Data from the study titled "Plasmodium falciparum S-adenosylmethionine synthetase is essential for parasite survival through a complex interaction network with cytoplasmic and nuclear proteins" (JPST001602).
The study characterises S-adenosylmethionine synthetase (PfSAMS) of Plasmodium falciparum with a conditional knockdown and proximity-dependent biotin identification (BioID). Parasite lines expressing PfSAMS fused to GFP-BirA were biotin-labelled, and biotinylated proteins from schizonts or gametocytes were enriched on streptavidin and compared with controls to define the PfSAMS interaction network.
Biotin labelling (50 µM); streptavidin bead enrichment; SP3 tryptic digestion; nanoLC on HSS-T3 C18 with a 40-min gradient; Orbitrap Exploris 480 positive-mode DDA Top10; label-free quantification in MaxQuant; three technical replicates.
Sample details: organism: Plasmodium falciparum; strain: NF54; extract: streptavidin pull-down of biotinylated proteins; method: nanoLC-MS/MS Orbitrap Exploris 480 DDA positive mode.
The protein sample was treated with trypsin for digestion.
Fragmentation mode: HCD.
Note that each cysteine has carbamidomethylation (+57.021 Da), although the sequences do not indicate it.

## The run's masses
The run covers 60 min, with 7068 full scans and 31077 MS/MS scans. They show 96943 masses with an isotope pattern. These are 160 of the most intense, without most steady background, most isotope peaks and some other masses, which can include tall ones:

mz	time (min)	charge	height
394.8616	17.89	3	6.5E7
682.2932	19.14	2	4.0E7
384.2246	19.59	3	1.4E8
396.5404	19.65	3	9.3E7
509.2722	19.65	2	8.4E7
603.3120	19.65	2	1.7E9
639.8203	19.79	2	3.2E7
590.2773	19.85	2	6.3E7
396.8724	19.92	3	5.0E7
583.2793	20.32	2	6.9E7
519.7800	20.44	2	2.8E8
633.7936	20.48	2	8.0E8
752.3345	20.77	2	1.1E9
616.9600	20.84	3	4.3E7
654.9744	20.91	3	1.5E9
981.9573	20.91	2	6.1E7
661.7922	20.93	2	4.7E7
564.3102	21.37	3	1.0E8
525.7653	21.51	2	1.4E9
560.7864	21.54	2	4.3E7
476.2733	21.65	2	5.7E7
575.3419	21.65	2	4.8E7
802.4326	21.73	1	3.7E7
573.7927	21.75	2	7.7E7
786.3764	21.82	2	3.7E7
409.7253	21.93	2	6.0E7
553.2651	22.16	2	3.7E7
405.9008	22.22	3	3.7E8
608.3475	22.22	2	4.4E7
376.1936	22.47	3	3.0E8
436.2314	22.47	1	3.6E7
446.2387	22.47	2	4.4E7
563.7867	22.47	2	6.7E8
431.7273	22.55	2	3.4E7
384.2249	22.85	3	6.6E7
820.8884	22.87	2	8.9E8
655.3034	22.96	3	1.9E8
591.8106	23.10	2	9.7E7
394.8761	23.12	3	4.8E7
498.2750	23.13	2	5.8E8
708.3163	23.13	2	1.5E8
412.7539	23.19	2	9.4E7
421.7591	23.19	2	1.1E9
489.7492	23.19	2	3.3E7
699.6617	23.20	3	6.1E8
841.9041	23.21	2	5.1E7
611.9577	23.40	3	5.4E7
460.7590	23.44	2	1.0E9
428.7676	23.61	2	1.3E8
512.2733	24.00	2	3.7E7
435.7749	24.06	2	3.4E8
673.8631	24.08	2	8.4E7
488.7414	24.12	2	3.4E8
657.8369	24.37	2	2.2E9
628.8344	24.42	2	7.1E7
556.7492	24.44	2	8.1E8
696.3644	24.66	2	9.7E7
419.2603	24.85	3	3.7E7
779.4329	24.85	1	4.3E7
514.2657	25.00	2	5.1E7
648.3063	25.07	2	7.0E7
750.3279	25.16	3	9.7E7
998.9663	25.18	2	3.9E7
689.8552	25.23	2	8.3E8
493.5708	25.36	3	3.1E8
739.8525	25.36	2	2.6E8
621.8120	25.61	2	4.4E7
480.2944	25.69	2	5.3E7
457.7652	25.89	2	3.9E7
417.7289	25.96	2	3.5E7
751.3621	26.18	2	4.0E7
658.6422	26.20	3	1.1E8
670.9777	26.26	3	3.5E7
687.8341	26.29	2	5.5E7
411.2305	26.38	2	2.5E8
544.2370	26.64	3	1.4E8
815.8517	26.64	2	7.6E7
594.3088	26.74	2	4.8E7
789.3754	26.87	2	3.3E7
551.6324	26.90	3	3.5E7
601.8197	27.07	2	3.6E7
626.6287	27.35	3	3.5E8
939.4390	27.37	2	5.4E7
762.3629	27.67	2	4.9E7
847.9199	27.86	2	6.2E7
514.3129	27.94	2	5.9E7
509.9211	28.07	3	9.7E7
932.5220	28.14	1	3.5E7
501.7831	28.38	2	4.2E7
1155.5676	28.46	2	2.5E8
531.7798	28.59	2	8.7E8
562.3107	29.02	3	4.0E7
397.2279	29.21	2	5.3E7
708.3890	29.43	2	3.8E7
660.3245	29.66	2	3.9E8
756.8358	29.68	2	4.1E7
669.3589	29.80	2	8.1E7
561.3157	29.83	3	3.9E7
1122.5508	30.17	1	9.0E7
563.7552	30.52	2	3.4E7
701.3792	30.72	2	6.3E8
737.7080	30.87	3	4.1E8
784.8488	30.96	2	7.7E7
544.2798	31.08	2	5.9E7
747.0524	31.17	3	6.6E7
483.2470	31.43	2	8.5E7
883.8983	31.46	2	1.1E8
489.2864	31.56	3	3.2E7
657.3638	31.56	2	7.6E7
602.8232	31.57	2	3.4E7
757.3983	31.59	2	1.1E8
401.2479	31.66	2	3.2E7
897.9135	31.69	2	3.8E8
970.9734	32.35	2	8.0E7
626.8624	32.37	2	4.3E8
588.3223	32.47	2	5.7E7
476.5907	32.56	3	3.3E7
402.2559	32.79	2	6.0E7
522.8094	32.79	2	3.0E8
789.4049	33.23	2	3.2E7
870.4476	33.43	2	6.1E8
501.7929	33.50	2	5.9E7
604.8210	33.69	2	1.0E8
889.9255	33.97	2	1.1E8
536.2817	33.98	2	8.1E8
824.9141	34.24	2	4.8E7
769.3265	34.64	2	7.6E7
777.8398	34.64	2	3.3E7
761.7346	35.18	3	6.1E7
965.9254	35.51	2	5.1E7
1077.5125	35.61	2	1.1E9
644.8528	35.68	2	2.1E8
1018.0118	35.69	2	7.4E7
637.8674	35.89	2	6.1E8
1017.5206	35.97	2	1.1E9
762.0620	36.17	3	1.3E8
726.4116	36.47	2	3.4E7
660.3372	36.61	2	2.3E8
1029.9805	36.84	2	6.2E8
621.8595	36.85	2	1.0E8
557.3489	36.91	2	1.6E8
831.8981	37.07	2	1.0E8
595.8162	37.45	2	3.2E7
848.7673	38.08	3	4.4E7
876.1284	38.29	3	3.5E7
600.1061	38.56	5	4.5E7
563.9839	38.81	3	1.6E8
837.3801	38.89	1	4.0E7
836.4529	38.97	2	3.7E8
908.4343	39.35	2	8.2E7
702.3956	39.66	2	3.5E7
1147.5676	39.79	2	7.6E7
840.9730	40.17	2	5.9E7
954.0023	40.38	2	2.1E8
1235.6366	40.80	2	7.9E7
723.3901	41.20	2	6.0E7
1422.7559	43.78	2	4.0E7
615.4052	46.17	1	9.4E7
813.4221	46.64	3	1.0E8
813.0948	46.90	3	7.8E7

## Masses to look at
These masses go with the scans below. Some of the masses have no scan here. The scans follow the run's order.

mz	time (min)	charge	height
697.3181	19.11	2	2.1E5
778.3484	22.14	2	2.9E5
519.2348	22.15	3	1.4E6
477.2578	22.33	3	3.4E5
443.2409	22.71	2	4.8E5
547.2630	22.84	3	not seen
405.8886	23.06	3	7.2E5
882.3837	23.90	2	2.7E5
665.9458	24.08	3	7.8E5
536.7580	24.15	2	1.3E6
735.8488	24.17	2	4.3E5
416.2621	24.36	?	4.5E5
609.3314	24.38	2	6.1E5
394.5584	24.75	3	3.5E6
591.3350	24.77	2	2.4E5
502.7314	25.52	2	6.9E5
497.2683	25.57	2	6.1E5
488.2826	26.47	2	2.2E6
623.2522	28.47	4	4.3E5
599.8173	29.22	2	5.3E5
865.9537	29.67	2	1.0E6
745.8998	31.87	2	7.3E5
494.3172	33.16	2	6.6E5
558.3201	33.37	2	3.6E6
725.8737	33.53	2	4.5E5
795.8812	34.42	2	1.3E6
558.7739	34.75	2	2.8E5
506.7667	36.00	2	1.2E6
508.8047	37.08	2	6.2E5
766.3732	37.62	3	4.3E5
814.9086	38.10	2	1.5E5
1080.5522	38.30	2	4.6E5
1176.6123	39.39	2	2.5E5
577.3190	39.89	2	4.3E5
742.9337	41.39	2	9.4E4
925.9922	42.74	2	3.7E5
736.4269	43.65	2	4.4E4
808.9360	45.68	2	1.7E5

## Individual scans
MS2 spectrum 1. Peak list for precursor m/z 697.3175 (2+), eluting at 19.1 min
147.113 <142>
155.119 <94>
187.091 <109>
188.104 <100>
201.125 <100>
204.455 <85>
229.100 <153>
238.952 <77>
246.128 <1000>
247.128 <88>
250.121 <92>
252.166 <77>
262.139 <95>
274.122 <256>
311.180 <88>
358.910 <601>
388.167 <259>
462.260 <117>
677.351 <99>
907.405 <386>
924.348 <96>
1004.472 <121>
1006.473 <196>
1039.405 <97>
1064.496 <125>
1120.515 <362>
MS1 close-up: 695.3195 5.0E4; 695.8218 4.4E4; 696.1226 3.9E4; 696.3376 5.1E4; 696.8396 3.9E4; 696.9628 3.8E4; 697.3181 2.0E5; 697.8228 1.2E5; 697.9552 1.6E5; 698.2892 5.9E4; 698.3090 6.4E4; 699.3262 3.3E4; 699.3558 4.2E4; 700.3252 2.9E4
Ion assignments: 246.13 is a(2), 907.41 is y(8), 1120.52 is y(10), 388.17 is b(3), 274.12 is b(2), 1006.47 is y(9), 147.11 is y(1), 462.26 is y(4), 201.13 is TV internal, 677.35 is y(6), 262.14 is y(2)
Assignment: CLNVDDNTTVDK - 99%

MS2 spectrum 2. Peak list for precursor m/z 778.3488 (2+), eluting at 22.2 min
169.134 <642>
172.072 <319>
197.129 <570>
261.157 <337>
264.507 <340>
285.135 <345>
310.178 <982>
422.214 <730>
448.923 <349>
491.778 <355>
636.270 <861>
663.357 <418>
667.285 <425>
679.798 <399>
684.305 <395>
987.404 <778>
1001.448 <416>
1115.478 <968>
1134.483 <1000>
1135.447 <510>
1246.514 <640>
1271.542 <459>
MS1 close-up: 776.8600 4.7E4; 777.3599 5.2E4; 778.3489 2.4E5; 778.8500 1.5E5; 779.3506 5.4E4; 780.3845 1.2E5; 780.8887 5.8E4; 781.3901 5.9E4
Ion assignments: 1134.48 is y(9), 310.18 is y(2), 1115.48 is b(10), 636.27 is y(10)^2+, 987.40 is y(8), 422.21 is b(4), 1246.51 is b(11), 1271.54 is y(10), 667.29 is b(6)-NH3, 1001.45 is b(9), 684.31 is b(6), 285.14 is HF internal, 172.07 is b(2)
Assignment: GNIHFDSTENMYK - 99%

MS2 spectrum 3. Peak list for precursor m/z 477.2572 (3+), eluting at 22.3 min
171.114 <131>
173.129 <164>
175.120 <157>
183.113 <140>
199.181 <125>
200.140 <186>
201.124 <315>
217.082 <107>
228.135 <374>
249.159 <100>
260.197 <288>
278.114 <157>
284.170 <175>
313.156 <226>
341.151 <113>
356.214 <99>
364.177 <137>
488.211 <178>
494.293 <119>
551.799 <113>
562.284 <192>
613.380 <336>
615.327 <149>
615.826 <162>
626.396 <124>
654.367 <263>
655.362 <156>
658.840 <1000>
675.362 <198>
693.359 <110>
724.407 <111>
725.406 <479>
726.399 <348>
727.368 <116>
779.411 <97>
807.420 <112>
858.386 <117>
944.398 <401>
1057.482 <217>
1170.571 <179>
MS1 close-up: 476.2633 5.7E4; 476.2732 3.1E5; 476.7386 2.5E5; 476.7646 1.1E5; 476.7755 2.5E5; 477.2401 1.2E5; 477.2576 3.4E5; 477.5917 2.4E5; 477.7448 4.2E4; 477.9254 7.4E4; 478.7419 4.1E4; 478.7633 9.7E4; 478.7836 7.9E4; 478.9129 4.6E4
Ion assignments: 658.84 is y(11)^2+, 201.12 is b(2), 260.20 is y(2), 1057.48 is b(9), 1170.57 is b(10), 488.21 is SERD internal, 173.13 is a(2), 615.83 is y(10)^2+ M+1, 615.33 is y(10)^2+, 183.11 is b(2)-H2O
Assignment: ISERDPTEEIIK - 90%

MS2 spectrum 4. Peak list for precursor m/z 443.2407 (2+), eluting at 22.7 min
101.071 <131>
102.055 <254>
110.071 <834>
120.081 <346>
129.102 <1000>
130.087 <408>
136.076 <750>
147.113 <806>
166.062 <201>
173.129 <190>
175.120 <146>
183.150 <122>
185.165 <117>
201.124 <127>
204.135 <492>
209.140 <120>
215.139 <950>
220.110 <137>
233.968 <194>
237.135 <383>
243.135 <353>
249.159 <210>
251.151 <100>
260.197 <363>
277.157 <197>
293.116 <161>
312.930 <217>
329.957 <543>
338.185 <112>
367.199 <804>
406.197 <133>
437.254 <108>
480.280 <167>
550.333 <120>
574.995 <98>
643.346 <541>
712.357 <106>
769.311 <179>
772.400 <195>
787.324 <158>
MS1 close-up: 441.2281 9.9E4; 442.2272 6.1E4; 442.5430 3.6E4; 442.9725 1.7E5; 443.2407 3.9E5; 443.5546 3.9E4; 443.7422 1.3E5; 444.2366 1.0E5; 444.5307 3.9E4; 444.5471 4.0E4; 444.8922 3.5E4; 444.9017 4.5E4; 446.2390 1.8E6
Ion assignments: 129.10 is y(1)-H2O, 215.14 is a(2), 147.11 is y(1), 367.20 is y(3), 136.08 is Y immonium, 643.35 is y(5), 204.14 is y(2), 130.09 is y(1)-NH3, 243.14 is b(2), 102.06 is E immonium, 249.16 is YI-CO internal, 277.16 is YI internal, 480.28 is y(4), 293.12 is EY internal, 406.20 is b(3)
Assignment: LEYIYGK - 99%

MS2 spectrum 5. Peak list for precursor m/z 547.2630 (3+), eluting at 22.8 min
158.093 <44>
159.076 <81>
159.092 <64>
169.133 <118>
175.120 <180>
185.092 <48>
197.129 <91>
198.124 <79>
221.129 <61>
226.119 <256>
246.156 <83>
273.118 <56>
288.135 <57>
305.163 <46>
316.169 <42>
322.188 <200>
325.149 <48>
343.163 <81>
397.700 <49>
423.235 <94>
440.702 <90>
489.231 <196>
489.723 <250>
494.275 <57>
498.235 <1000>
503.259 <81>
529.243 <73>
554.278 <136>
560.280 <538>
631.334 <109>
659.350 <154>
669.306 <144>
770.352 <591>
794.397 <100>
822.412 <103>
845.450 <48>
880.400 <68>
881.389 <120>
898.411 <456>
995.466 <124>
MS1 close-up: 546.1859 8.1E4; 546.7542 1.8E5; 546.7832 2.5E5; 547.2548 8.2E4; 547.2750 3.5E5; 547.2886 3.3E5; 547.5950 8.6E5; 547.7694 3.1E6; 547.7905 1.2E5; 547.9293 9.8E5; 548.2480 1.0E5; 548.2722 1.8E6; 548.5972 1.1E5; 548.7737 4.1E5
Ion assignments: nothing assigned
Assignment: no reliable match
Part of the spectrum fits: VPQTDMTFR/2 at m/z 547.77, with 175.12 is y(1), 197.13 is b(2), 322.19 is y(2), 423.24 is y(3), 554.28 is y(4), 669.31 is y(5), 770.35 is y(6), 898.41 is y(7), 995.47 is y(8)

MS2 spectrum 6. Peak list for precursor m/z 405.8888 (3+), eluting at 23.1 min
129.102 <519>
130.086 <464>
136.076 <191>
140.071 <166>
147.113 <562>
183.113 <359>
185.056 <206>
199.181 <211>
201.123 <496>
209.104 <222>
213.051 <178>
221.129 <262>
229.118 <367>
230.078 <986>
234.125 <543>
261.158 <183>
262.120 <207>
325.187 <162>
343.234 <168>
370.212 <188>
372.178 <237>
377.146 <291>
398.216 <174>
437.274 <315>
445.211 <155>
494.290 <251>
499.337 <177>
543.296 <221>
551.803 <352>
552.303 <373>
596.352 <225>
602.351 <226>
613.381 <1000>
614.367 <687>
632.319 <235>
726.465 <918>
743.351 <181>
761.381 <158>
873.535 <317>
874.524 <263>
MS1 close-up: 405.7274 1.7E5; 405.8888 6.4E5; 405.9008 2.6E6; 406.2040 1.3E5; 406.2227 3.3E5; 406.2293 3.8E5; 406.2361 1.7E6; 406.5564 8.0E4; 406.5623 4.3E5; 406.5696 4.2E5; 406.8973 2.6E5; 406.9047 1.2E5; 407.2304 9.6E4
Ion assignments: 147.11 is y(1), 129.10 is y(1)-H2O, 130.09 is y(1)-NH3, 372.18 is y(6)-NH3^2+, 632.32 is y(5), 261.16 is y(2), 743.35 is y(6)-NH3, 398.22 is y(3), 325.19 is b(3)-H2O
Assignment: QTLLQSFHNK - 90%
Probable second peptide in the scan: LDNFINRPVK/3 at m/z 405.90, with 229.12 is b(2), 343.23 is y(3), 499.34 is y(4), 613.38 is y(5), 726.47 is y(6), 873.54 is y(7)

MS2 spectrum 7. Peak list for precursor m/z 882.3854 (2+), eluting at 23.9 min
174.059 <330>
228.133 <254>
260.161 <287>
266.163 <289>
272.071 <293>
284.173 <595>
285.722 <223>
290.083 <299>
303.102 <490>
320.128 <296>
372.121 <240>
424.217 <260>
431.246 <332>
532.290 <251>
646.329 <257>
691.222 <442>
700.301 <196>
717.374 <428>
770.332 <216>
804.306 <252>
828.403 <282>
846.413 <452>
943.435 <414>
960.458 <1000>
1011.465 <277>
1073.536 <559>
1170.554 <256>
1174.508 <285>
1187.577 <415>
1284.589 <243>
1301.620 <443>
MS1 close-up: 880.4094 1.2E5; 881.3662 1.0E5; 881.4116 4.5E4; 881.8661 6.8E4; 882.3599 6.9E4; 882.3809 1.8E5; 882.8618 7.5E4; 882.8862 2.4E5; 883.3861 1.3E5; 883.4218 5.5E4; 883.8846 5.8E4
Ion assignments: 960.46 is y(8), 284.17 is y(2), 1073.54 is y(9), 303.10 is b(2), 846.41 is y(7), 1301.62 is y(11), 691.22 is b(5), 717.37 is y(6), 1187.58 is y(10), 943.44 is y(8)-NH3, 431.25 is y(3), 174.06 is b(1), 290.08 is EC internal, 272.07 is EC-H2O internal, 266.16 is y(2)-H2O, 828.40 is y(7)-H2O, 646.33 is y(5), 1170.55 is y(10)-NH3, 228.13 is NL internal, 804.31 is b(6), 532.29 is y(4), 1284.59 is y(11)-NH3
Assignment: [Acetyl]-MECNNLNEANTFHK - 90%

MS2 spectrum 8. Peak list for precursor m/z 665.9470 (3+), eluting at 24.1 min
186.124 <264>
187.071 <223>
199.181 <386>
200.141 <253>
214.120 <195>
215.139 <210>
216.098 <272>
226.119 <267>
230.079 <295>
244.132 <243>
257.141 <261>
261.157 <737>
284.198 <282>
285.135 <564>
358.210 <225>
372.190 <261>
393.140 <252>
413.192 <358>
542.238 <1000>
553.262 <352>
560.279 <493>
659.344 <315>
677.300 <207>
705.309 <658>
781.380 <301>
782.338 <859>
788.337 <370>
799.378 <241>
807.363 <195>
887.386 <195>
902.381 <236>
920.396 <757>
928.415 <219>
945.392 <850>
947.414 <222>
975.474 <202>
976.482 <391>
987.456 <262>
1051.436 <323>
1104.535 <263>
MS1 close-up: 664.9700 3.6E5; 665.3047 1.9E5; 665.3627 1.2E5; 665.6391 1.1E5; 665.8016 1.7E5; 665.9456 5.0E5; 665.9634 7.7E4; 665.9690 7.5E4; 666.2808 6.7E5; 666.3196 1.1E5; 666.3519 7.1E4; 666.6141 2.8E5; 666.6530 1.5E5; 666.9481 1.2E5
Ion assignments: 542.24 is b(5), 782.34 is y(6), 945.39 is y(7), 920.40 is b(8), 261.16 is y(2), 705.31 is b(6), 285.14 is b(2), 788.34 is b(7)-H2O, 413.19 is b(4), 553.26 is y(4), 1051.44 is b(9), 230.08 is DN internal, 216.10 is TN internal, 257.14 is a(2), 372.19 is y(3)-H2O, 393.14 is YDN internal, 244.13 is y(2)-NH3, 902.38 is b(8)-H2O
Assignment: HFGAEYTNMYDNYENK - 99%

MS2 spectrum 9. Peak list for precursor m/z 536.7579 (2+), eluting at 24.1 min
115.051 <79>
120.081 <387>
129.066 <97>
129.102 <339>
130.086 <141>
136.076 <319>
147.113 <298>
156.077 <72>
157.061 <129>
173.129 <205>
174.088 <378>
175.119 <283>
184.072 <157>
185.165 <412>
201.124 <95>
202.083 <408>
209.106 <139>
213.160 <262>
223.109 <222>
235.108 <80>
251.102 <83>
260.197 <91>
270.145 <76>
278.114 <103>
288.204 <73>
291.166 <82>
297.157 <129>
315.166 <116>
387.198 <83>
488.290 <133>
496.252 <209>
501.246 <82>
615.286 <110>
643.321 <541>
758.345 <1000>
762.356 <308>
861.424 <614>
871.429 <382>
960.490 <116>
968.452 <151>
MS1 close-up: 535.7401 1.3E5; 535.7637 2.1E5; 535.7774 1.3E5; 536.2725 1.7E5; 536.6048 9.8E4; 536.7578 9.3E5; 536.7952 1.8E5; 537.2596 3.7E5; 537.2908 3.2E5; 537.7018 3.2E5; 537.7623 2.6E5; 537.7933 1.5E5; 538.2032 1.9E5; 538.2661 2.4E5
Ion assignments: 758.35 is y(6), 643.32 is y(5), 202.08 is b(2), 120.08 is F immonium, 871.43 is y(7), 174.09 is a(2), 136.08 is Y immonium, 175.12 is y(1), 223.11 is SY-CO internal, 496.25 is y(4), 173.13 is SI-CO internal, 184.07 is b(2)-H2O, 297.16 is b(3)-H2O, 315.17 is b(3), 201.12 is SI internal, 251.10 is SY internal, 235.11 is FS internal
Assignment: NSIDFSYAR - 99%

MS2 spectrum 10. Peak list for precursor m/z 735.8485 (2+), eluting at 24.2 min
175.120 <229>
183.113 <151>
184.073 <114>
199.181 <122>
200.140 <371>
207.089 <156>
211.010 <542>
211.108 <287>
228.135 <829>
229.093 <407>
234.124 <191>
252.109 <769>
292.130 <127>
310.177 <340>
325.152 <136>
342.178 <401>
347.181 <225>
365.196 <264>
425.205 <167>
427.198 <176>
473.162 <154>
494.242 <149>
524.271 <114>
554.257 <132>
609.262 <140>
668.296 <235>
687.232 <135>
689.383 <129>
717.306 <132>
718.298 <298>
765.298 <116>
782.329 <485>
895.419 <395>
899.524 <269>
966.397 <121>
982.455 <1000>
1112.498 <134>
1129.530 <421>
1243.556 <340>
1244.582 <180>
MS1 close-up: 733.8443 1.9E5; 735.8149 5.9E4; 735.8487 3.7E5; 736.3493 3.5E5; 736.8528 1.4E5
Ion assignments: nothing assigned
Assignment: none found

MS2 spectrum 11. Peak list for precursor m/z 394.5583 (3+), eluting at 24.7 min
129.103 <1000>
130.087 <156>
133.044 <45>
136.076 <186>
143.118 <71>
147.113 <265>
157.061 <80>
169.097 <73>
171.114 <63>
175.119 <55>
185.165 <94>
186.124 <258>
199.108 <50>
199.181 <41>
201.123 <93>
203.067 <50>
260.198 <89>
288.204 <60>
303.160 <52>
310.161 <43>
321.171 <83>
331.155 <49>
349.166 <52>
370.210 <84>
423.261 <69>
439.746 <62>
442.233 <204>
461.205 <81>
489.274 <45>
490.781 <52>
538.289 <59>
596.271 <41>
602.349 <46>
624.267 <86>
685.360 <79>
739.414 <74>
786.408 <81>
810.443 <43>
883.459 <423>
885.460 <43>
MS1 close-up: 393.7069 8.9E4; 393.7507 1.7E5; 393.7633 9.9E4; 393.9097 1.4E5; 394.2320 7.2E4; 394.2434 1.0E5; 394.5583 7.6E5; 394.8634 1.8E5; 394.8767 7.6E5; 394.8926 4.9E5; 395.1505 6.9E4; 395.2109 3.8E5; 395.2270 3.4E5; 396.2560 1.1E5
Ion assignments: 129.10 is y(1)-H2O, 883.46 is y(7), 147.11 is y(1), 442.23 is y(7)^2+, 136.08 is Y immonium, 130.09 is y(1)-NH3, 260.20 is y(2), 624.27 is PTFDY internal, 461.21 is PTFD internal, 786.41 is y(6), 685.36 is y(5), 143.12 is a(2), 423.26 is y(3), 171.11 is b(2), 538.29 is y(4)
Assignment: IGKPTFDYIK - 99%

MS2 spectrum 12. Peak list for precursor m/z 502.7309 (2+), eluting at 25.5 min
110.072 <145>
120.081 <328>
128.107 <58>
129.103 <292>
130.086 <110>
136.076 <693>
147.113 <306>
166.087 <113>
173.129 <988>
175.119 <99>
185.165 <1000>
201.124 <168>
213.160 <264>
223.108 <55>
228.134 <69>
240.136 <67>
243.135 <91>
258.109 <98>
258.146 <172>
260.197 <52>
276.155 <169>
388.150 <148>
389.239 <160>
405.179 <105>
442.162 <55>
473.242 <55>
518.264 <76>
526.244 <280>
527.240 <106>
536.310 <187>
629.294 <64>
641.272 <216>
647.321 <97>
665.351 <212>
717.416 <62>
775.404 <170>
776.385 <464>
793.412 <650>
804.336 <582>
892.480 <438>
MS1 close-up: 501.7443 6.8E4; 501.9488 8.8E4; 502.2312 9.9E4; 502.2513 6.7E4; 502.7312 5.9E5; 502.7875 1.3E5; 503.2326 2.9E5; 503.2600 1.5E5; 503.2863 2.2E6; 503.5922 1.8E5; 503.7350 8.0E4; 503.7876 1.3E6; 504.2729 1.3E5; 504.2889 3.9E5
Ion assignments: 173.13 is a(2), 136.08 is Y immonium, 804.34 is y(6), 526.24 is y(4), 641.27 is y(5), 201.12 is b(2), 175.12 is y(1), 442.16 is YDY internal
Assignment: SIYDYMGR - 98%

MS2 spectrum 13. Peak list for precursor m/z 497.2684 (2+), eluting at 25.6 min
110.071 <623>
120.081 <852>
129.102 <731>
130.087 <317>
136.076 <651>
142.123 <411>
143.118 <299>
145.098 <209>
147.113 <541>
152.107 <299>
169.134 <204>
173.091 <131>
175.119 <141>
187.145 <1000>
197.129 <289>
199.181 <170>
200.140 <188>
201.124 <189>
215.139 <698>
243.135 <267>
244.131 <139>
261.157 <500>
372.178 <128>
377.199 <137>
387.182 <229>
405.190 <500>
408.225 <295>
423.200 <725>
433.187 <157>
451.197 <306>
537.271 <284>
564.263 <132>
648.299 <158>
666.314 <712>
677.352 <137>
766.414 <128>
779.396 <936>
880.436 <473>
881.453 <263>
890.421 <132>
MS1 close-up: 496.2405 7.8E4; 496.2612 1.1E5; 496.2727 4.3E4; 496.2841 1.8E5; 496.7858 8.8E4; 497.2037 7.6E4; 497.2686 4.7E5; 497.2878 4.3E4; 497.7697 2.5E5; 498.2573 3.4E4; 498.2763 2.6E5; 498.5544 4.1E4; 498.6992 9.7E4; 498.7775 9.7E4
Ion assignments: 187.15 is a(2), 779.40 is y(6), 120.08 is F immonium, 129.10 is y(1)-H2O, 666.31 is y(5), 215.14 is b(2), 147.11 is y(1), 261.16 is y(2), 880.44 is y(7), 130.09 is y(1)-NH3, 408.23 is y(3), 197.13 is b(2)-H2O, 537.27 is y(4), 243.14 is IE internal, 648.30 is y(5)-H2O, 244.13 is y(2)-NH3, 372.18 is IEE internal
Assignment: LTIEEFNK - 99%

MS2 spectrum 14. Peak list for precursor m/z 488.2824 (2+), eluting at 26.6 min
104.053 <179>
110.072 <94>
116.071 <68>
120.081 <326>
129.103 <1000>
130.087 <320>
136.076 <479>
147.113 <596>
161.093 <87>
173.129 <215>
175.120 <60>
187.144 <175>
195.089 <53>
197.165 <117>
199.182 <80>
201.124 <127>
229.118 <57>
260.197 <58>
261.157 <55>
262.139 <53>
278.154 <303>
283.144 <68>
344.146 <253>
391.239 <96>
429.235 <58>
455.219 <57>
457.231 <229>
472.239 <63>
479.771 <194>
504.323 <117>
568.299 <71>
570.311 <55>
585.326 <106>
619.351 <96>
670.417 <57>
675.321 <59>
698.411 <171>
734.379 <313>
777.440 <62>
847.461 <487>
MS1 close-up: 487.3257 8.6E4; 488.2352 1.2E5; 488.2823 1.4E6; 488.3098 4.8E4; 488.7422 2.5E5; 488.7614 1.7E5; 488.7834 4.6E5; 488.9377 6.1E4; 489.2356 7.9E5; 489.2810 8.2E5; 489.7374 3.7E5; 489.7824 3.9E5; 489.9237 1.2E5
Ion assignments: 129.10 is y(1)-H2O, 147.11 is y(1), 847.46 is y(7), 130.09 is y(1)-NH3, 734.38 is y(6), 278.15 is y(2), 344.15 is LDD internal, 457.23 is LDDL internal, 479.77 is p-NH3^2+, 104.05 is M immonium, 698.41 is b(6), 201.12 is LD-CO internal, 504.32 is y(4), 585.33 is b(5), 619.35 is y(5), 391.24 is y(3), 568.30 is b(5)-NH3, 472.24 is b(4), 455.22 is b(4)-NH3, 670.42 is a(6), 229.12 is LD internal
Assignment: KLDDLLMK - 99%

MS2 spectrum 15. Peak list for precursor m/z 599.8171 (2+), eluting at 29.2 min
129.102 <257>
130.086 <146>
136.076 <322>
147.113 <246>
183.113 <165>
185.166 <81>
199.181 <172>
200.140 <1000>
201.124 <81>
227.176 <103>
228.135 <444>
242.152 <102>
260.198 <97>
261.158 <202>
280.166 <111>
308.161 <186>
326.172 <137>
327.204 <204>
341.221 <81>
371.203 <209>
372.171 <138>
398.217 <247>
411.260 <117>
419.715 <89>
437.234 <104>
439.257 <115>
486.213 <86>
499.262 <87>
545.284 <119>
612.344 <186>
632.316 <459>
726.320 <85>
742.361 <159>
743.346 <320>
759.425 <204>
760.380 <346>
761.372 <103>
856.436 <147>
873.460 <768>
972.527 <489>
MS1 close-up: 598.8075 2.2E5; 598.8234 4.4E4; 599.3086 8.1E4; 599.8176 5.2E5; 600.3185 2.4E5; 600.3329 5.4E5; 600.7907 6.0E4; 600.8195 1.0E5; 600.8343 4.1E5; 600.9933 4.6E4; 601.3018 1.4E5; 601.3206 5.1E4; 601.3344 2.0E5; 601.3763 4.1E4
Against scan 6, the neutral mass is about 17.02 Da lighter. The peaks in common include scan 6's y(1), y(2), y(3) and y(5).
Ion assignments: 873.46 is y(7), 632.32 is y(5), 760.38 is y(6), 743.35 is y(6)-NH3, 129.10 is y(1)-H2O, 398.22 is y(3), 147.11 is y(1), 261.16 is y(2), 308.16 is b(3)-H2O, 199.18 is LL-CO internal, 742.36 is y(6)-H2O, 856.44 is y(7)-NH3, 130.09 is y(1)-NH3, 326.17 is b(3), 545.28 is y(4), 411.26 is a(4), 439.26 is b(4), 437.23 is y(7)^2+, 227.18 is LL internal, 242.15 is LQ internal, 486.21 is SFHN internal
Assignment: [Gln->pyro-Glu]-QTLLQSFHNK - 99%
Probable second peptide in the scan: NLVNFLQSHK/2 at m/z 600.33, with 228.14 is b(2), 327.20 is b(3), 371.20 is y(3), 499.26 is y(4), 612.34 is y(5), 972.53 is y(8)

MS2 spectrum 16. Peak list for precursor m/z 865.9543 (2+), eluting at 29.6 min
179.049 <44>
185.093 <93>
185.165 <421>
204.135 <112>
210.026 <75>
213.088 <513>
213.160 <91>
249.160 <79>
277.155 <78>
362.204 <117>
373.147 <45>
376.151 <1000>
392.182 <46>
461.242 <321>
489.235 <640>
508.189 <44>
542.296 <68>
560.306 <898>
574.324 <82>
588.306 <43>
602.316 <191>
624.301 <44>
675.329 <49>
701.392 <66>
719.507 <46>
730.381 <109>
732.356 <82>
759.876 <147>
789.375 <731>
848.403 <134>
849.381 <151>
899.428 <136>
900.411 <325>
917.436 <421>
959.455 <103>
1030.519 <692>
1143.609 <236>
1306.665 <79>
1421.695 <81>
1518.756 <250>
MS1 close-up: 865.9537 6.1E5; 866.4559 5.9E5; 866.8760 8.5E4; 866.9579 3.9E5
Ion assignments: 376.15 is PDY internal, 560.31 is y(6), 789.38 is y(9), 1030.52 is y(11), 489.24 is IPDY internal, 213.09 is PD internal, 917.44 is y(10), 185.17 is a(2), 900.41 is y(10)-NH3, 1518.76 is y(15), 1143.61 is y(12), 602.32 is PDYII internal, 759.88 is y(15)^2+, 899.43 is y(10)-H2O, 362.20 is y(4), 204.14 is y(2), 730.38 is PDYIIQ internal, 185.09 is PD-CO internal, 213.16 is b(2), 732.36 is y(8), 1421.70 is y(14), 249.16 is YI-CO internal, 1306.67 is y(13), 277.16 is YI internal, 542.30 is y(6)-H2O, 701.39 is b(6), 675.33 is y(7), 392.18 is DYI internal, 588.31 is b(5)
Assignment: VIPDYIIQGGDPTGTGK - 99%

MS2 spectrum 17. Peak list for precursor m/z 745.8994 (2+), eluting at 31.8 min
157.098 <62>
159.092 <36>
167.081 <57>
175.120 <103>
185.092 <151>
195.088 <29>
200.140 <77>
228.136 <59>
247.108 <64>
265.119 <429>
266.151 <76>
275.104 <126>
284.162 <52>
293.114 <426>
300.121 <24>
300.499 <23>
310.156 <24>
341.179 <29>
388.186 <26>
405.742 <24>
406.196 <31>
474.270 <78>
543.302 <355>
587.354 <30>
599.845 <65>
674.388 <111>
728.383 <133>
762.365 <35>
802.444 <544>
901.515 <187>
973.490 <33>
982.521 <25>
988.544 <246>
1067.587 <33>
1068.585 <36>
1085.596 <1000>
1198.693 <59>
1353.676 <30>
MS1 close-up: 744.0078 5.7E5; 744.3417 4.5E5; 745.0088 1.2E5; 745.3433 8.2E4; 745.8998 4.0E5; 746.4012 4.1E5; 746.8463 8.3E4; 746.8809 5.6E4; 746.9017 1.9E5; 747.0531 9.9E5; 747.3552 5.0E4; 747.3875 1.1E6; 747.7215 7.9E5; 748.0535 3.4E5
Ion assignments: 1085.60 is y(11), 802.44 is y(8), 265.12 is a(2), 293.11 is b(2), 543.30 is y(11)^2+, 988.54 is y(10), 901.52 is y(9), 185.09 is PS internal, 275.10 is b(2)-H2O, 674.39 is y(6), 175.12 is y(1), 474.27 is y(4), 266.15 is PSV-H2O internal, 599.85 is y(12)^2+, 157.10 is VG internal, 228.14 is VGA internal, 1198.69 is y(12), 167.08 is PS-H2O internal, 284.16 is PSV internal, 1068.59 is y(11)-NH3, 1067.59 is y(11)-H2O, 406.20 is b(3), 587.35 is y(5), 388.19 is b(3)-H2O
Assignment: EYLPSVGASIGIER - 99%

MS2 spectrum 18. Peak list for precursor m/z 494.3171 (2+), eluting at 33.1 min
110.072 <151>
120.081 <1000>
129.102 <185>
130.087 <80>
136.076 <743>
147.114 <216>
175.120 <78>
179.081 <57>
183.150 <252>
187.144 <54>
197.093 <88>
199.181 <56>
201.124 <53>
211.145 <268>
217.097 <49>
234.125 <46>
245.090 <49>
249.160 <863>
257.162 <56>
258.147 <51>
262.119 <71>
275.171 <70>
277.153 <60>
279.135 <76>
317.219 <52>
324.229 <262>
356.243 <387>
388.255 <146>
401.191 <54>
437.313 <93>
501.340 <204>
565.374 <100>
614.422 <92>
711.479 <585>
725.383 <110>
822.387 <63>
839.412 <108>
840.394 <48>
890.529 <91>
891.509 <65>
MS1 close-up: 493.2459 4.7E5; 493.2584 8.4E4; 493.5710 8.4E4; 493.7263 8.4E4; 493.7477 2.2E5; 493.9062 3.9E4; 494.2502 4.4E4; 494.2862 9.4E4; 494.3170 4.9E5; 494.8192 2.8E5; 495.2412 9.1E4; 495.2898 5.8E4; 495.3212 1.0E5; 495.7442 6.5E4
Ion assignments: 249.16 is a(2), 136.08 is Y immonium, 711.48 is y(6), 356.24 is y(6)^2+, 211.15 is IP internal, 324.23 is IPL internal, 183.15 is IP-CO internal, 147.11 is y(1), 501.34 is y(4), 129.10 is y(1)-H2O, 388.26 is y(3), 565.37 is PLILQ internal, 437.31 is IPLI internal, 614.42 is y(5), 130.09 is y(1)-NH3, 275.17 is y(2), 277.15 is b(2), 257.16 is y(2)-H2O, 258.15 is y(2)-NH3
Assignment: YIPLILQK - 98%

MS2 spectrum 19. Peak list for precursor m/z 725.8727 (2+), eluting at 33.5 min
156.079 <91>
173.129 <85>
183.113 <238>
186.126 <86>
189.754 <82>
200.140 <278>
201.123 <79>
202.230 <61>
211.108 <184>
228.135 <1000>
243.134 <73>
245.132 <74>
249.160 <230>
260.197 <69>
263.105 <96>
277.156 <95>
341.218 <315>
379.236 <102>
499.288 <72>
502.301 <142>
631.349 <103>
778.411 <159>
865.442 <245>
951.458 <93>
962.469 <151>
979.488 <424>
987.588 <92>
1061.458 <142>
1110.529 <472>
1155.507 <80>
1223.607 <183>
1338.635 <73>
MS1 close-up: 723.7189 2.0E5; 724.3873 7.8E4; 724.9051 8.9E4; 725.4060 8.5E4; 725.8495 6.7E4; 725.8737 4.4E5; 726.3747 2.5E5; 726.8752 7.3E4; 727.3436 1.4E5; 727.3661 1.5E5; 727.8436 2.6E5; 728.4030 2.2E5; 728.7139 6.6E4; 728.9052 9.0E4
Ion assignments: 228.14 is b(2), 1110.53 is y(9), 979.49 is y(8), 341.22 is b(3), 200.14 is a(2), 865.44 is y(7), 211.11 is b(2)-NH3, 1223.61 is y(10), 778.41 is y(6), 962.47 is y(8)-NH3, 502.30 is y(4), 631.35 is y(5), 245.13 is LM internal, 260.20 is y(2)
Assignment: INLMNSFENQIK - 99%

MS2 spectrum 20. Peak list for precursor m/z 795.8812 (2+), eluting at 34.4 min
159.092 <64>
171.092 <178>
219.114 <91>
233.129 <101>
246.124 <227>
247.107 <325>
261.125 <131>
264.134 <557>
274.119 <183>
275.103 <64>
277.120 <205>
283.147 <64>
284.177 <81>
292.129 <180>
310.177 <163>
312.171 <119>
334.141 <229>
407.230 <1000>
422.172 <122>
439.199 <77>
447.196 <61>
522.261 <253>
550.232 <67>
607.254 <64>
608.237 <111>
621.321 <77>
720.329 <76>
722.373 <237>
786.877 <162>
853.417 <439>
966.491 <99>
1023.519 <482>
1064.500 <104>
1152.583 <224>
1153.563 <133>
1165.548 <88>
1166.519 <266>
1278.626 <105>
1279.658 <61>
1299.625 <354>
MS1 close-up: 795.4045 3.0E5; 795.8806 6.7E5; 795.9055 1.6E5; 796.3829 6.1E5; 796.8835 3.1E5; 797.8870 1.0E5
Ion assignments: 407.23 is y(3), 264.13 is a(2), 1023.52 is y(9), 853.42 is y(7), 1299.63 is y(11), 1166.52 is b(10)-H2O, 522.26 is y(4), 722.37 is y(6), 334.14 is FEG internal, 1152.58 is y(10), 277.12 is FE internal, 274.12 is b(2)-H2O, 292.13 is b(2), 310.18 is y(2), 786.88 is p-H2O^2+, 261.13 is PY internal, 422.17 is b(3)-NH3, 608.24 is b(5)-NH3, 233.13 is PY-CO internal, 966.49 is y(8), 439.20 is b(3), 621.32 is y(5), 720.33 is b(6)-H2O, 550.23 is b(4)-H2O, 607.25 is b(5)-H2O, 275.10 is b(2)-NH3
Assignment: QYFEGIMTVDPYK - 99%

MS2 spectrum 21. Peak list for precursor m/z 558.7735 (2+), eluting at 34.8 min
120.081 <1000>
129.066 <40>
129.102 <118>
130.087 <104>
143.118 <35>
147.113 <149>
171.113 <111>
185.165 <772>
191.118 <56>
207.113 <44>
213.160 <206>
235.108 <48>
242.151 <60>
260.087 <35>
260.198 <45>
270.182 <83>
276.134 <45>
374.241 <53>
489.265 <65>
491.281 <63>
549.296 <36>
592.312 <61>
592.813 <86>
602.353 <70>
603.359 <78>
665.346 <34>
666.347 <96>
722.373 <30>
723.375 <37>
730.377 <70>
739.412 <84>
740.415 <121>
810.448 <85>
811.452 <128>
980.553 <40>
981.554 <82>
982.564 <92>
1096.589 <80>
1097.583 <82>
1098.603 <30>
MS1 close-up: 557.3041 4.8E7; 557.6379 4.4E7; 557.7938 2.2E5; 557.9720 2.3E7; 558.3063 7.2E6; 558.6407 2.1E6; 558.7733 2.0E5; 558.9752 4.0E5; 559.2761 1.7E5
Ion assignments: 120.08 is F immonium, 147.11 is y(1), 129.10 is y(1)-H2O, 130.09 is y(1)-NH3, 489.27 is y(4), 374.24 is y(3), 260.20 is y(2)
Assignment: GEFFFDNLK - 99%

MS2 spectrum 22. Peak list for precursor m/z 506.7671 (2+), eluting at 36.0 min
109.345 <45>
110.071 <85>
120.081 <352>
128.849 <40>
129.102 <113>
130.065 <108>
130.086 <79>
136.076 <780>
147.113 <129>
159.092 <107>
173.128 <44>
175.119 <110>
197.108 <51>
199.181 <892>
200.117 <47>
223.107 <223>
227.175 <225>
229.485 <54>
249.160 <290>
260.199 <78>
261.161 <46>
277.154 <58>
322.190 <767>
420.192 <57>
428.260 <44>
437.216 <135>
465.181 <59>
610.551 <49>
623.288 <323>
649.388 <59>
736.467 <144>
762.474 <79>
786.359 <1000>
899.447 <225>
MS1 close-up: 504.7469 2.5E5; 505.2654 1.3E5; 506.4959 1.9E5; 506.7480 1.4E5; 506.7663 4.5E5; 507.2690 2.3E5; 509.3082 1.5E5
Ion assignments: 786.36 is y(5), 199.18 is a(2), 136.08 is Y immonium, 322.19 is y(2), 120.08 is F immonium, 623.29 is y(4), 249.16 is LY-CO internal, 227.18 is b(2), 899.45 is y(6), 437.22 is y(3), 175.12 is y(1), 159.09 is W immonium, 465.18 is YWD internal, 277.15 is LY internal, 420.19 is y(3)-NH3
Assignment: LLYWDFR - 99%

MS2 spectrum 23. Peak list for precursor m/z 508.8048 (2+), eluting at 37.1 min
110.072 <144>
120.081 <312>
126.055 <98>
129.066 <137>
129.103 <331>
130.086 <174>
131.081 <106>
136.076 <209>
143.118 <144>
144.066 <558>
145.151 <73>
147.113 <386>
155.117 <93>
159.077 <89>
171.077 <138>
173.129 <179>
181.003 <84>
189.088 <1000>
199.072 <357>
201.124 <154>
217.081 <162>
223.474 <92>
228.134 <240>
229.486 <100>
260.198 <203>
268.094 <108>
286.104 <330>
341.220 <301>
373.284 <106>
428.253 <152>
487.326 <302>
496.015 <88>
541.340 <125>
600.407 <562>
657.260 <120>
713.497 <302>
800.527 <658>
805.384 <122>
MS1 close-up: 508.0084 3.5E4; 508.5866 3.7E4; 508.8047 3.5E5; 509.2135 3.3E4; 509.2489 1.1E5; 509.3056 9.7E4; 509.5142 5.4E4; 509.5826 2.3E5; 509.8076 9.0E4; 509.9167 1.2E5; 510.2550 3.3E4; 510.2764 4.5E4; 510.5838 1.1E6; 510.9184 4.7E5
Ion assignments: 189.09 is a(2), 800.53 is y(7), 600.41 is y(5), 147.11 is y(1), 199.07 is b(2)-H2O, 129.10 is y(1)-H2O, 286.10 is b(3)-H2O, 487.33 is y(4), 713.50 is y(6), 341.22 is LIN internal, 228.13 is IN internal, 260.20 is y(2), 173.13 is SL-CO internal, 130.09 is y(1)-NH3, 217.08 is b(2), 201.12 is SL internal, 428.25 is SLIN internal, 373.28 is y(3)
Assignment: DTSLINLLK - 99%

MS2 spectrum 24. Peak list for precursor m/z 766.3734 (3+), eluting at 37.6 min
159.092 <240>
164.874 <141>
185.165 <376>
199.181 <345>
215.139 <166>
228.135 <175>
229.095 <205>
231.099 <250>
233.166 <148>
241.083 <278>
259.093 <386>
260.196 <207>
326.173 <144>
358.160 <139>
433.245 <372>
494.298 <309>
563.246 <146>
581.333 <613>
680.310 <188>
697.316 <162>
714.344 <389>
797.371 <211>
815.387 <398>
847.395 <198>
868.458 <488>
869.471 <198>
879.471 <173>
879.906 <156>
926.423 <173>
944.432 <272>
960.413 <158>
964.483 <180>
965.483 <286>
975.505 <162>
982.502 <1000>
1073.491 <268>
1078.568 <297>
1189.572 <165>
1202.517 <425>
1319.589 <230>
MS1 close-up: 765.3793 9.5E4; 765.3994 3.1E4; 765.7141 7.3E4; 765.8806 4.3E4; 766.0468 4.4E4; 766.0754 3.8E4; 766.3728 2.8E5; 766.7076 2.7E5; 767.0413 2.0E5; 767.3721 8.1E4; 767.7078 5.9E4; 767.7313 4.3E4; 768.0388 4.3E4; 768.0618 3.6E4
Ion assignments: 982.50 is y(8), 581.33 is y(5), 868.46 is y(7), 1202.52 is b(10), 815.39 is b(7), 714.34 is b(6), 259.09 is EE internal, 494.30 is y(4), 1078.57 is y(9)-NH3, 965.48 is y(8)-NH3, 241.08 is EE-H2O internal, 944.43 is b(8), 231.10 is TE internal, 159.09 is W immonium, 797.37 is b(7)-H2O, 260.20 is y(2), 229.10 is b(2), 964.48 is y(8)-H2O, 228.14 is LN internal, 926.42 is b(8)-H2O, 215.14 is IT internal, 697.32 is b(6)-NH3
Assignment: NNDKEITEEELNTWSSFLK - 99%

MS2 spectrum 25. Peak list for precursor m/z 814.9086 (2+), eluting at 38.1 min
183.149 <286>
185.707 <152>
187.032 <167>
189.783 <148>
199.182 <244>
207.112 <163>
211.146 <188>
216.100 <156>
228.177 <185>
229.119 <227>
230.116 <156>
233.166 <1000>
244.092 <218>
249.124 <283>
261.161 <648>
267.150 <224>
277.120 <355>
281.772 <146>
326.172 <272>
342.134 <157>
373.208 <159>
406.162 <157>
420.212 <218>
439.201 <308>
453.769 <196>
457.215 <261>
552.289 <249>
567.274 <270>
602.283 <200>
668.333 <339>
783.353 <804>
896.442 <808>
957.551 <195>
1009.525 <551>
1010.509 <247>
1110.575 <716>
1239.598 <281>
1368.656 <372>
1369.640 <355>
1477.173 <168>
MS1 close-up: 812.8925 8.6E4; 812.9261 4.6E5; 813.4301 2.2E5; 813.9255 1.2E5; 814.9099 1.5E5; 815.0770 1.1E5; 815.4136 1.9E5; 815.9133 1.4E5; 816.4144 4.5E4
Ion assignments: 233.17 is a(2), 896.44 is y(8), 783.35 is y(7), 1110.58 is y(10), 261.16 is b(2), 1009.53 is y(9), 1368.66 is y(12), 277.12 is FE internal, 668.33 is y(6), 249.12 is TF internal, 1239.60 is y(11), 567.27 is y(5), 229.12 is ID internal, 420.21 is y(4), 602.28 is b(5)-H2O, 406.16 is FEE internal
Assignment: IFEETLIDTFTGDK - 99%

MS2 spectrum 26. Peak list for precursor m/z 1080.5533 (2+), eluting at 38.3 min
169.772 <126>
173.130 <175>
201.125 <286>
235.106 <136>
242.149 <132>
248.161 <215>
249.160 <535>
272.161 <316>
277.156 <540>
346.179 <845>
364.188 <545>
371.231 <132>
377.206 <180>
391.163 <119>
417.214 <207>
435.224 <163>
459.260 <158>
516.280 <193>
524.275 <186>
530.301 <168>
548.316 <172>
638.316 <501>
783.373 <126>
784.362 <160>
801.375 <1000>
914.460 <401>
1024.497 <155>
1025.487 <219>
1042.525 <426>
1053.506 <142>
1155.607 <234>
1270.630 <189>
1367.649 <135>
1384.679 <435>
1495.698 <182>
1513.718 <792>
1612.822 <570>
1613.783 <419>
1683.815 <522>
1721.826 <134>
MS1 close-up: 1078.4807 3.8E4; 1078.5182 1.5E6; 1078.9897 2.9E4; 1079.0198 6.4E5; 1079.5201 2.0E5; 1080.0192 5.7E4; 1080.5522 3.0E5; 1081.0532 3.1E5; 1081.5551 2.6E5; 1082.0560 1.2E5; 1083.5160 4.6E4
Ion assignments: 801.38 is y(6), 346.18 is b(3)-H2O, 1513.72 is y(12), 364.19 is b(3), 277.16 is b(2), 249.16 is a(2), 1683.82 is y(14), 638.32 is y(5), 1384.68 is y(11), 1042.53 is y(8), 914.46 is y(7), 272.16 is SIA internal, 201.13 is LS internal, 1155.61 is y(9), 1025.49 is y(8)-NH3, 248.16 is y(2), 1270.63 is y(10), 524.28 is y(4), 1495.70 is y(12)-H2O, 377.21 is y(3), 173.13 is LS-CO internal, 548.32 is b(5), 530.30 is b(5)-H2O, 784.36 is y(6)-NH3, 459.26 is b(4)-H2O, 1024.50 is y(8)-H2O, 1367.65 is y(11)-NH3, 371.23 is SIAV internal, 242.15 is IQ internal, 783.37 is y(6)-H2O, 391.16 is NFE internal
Assignment: YLSIAVENDIQIYNFETK - 99%

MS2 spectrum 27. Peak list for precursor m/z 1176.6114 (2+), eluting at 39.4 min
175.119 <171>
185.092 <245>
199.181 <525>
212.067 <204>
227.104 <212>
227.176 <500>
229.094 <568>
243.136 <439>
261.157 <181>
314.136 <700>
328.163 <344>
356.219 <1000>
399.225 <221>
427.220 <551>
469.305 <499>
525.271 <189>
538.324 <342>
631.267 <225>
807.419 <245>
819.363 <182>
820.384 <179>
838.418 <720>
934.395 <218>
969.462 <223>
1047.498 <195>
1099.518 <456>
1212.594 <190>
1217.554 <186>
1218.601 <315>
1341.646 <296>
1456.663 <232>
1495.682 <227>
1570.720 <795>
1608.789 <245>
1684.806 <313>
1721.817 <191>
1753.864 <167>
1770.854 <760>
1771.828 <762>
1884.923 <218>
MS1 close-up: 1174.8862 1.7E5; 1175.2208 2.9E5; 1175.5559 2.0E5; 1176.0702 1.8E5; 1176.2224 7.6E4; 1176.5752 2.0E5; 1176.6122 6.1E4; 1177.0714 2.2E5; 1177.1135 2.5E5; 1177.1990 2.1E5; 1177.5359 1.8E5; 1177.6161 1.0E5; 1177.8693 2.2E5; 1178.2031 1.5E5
Ion assignments: 356.22 is b(3), 1570.72 is y(12), 1770.85 is y(14), 199.18 is a(2), 227.18 is b(2), 469.31 is b(4), 1099.52 is y(8), 1341.65 is y(10), 807.42 is y(6), 1456.66 is y(11), 1212.59 is y(9), 175.12 is y(1)
Assignment: LIELISINDELYENQYVQR - 99%

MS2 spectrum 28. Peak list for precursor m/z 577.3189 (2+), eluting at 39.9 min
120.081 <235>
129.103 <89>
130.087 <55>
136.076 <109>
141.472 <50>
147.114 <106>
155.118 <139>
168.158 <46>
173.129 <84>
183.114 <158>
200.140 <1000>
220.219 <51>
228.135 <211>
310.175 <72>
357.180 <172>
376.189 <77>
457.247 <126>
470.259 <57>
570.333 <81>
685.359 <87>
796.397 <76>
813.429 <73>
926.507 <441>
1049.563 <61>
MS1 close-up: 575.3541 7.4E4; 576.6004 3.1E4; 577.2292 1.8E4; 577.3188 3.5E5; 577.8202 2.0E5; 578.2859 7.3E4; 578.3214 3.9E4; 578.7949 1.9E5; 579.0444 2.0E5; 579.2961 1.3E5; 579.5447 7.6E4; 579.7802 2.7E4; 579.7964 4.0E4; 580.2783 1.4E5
Ion assignments: 200.14 is a(2), 926.51 is y(7), 120.08 is F immonium, 228.14 is b(2), 357.18 is LQD internal, 457.25 is y(3), 136.08 is Y immonium, 147.11 is y(1), 129.10 is y(1)-H2O, 685.36 is y(5), 570.33 is y(4), 376.19 is DLF internal, 796.40 is y(6)-NH3, 813.43 is y(6), 310.18 is y(2), 130.09 is y(1)-NH3
Assignment: NILQDLFYK - 99%

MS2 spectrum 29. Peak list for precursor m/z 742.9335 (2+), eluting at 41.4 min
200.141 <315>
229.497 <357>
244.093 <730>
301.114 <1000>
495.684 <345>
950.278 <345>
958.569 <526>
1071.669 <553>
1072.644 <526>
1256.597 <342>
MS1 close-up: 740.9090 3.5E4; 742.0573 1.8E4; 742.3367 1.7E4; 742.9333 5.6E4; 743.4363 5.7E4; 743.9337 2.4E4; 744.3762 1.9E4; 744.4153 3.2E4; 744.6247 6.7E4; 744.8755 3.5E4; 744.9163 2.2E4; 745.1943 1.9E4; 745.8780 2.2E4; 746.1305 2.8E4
Ion assignments: 301.11 is b(3), 244.09 is b(2), 1071.67 is y(9), 958.57 is y(8)
Assignment: DQGIIMLNNIILK - 90%

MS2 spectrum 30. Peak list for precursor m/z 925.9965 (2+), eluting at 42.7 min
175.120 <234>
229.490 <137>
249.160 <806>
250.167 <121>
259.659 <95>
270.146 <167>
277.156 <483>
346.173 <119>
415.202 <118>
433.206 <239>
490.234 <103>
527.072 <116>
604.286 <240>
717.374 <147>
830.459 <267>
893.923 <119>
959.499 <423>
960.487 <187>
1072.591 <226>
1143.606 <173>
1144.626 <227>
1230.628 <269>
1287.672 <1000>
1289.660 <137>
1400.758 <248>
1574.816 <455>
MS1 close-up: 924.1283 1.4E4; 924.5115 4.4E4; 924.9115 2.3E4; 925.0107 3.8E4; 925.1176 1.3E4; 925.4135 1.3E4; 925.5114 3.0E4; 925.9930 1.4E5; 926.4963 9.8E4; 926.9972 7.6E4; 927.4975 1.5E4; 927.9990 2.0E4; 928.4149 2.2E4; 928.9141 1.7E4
Ion assignments: 1287.67 is y(11), 249.16 is a(2), 277.16 is b(2), 1574.82 is y(14), 959.50 is y(7), 1230.63 is y(10), 830.46 is y(6), 1400.76 is y(12), 604.29 is y(4), 433.21 is b(4)-H2O, 175.12 is y(1), 1072.59 is y(8), 1143.61 is y(9), 717.37 is y(5), 346.17 is b(3)-H2O, 490.23 is y(3)
Assignment: YISSLGSAIELINWER - 90%

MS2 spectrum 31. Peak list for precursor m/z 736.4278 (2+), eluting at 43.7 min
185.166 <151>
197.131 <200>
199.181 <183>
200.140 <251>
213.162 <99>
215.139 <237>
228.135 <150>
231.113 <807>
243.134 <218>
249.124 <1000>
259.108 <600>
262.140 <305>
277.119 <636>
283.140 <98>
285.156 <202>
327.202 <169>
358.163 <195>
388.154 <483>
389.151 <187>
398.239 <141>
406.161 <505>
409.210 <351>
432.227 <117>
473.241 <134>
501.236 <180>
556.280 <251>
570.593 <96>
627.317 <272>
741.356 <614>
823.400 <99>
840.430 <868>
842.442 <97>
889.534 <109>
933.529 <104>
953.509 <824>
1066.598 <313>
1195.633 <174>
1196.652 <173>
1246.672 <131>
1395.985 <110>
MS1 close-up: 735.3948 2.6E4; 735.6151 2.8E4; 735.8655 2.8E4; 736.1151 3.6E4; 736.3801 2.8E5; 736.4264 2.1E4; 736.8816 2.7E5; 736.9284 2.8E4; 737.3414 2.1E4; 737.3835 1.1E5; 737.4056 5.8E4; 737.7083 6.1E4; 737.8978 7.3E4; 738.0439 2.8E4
Ion assignments: 409.21 is y(3), 262.14 is y(2), 215.14 is a(2), 243.13 is b(2), 358.16 is b(3)
Assignment: LEDILPGVIIFDK - 30%; or none of these - 70%
Probable second peptide in the scan: EFEIIVNAFFDK/2 at m/z 736.38, with 277.12 is b(2), 406.16 is b(3), 556.28 is y(4), 627.32 is y(5), 741.36 is y(6), 840.43 is y(7), 953.51 is y(8), 1066.60 is y(9), 1195.63 is y(10)

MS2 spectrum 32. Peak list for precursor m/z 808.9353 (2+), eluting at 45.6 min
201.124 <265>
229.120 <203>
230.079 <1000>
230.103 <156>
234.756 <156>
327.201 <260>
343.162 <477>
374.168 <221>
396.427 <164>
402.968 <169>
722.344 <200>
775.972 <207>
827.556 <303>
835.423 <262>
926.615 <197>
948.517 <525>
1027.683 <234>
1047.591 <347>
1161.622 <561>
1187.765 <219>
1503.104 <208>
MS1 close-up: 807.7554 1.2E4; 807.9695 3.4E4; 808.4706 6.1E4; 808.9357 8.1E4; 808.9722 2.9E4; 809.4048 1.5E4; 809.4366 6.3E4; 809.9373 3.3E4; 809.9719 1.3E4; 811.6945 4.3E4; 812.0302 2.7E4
Ion assignments: 230.08 is b(2), 1161.62 is y(10), 948.52 is y(8), 343.16 is b(3), 1047.59 is y(9), 201.12 is IS internal, 835.42 is y(7), 722.34 is y(6)
Assignment: DNIINVIISDEIMK - 99%

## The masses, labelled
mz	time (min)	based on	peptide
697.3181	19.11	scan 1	CLNVDDNTTVDK
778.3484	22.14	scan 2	GNIHFDSTENMYK
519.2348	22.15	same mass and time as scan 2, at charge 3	GNIHFDSTENMYK
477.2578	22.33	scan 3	ISERDPTEEIIK
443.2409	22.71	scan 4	LEYIYGK
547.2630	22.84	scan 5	no label
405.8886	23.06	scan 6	QTLLQSFHNK
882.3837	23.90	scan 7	[Acetyl]-MECNNLNEANTFHK
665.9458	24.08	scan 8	HFGAEYTNMYDNYENK
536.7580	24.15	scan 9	NSIDFSYAR
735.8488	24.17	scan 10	no label
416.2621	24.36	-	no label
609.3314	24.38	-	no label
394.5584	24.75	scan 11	IGKPTFDYIK
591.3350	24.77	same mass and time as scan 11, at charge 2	IGKPTFDYIK
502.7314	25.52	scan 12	SIYDYMGR
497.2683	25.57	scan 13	LTIEEFNK
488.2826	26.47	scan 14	KLDDLLMK
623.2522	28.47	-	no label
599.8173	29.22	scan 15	[Gln->pyro-Glu]-QTLLQSFHNK
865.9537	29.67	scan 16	VIPDYIIQGGDPTGTGK
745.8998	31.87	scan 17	EYLPSVGASIGIER
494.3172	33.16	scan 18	YIPLILQK
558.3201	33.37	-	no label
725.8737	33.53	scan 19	INLMNSFENQIK
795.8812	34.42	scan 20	QYFEGIMTVDPYK
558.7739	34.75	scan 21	GEFFFDNLK
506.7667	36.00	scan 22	LLYWDFR
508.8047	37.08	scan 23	DTSLINLLK
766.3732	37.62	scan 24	NNDKEITEEELNTWSSFLK
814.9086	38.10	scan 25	IFEETLIDTFTGDK
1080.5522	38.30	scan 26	YLSIAVENDIQIYNFETK
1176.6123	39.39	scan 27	LIELISINDELYENQYVQR
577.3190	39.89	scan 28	NILQDLFYK
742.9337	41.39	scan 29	DQGIIMLNNIILK
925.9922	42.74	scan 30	YISSLGSAIELINWER
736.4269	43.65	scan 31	LEDILPGVIIFDK (only a guess)
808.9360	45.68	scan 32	DNIINVIISDEIMK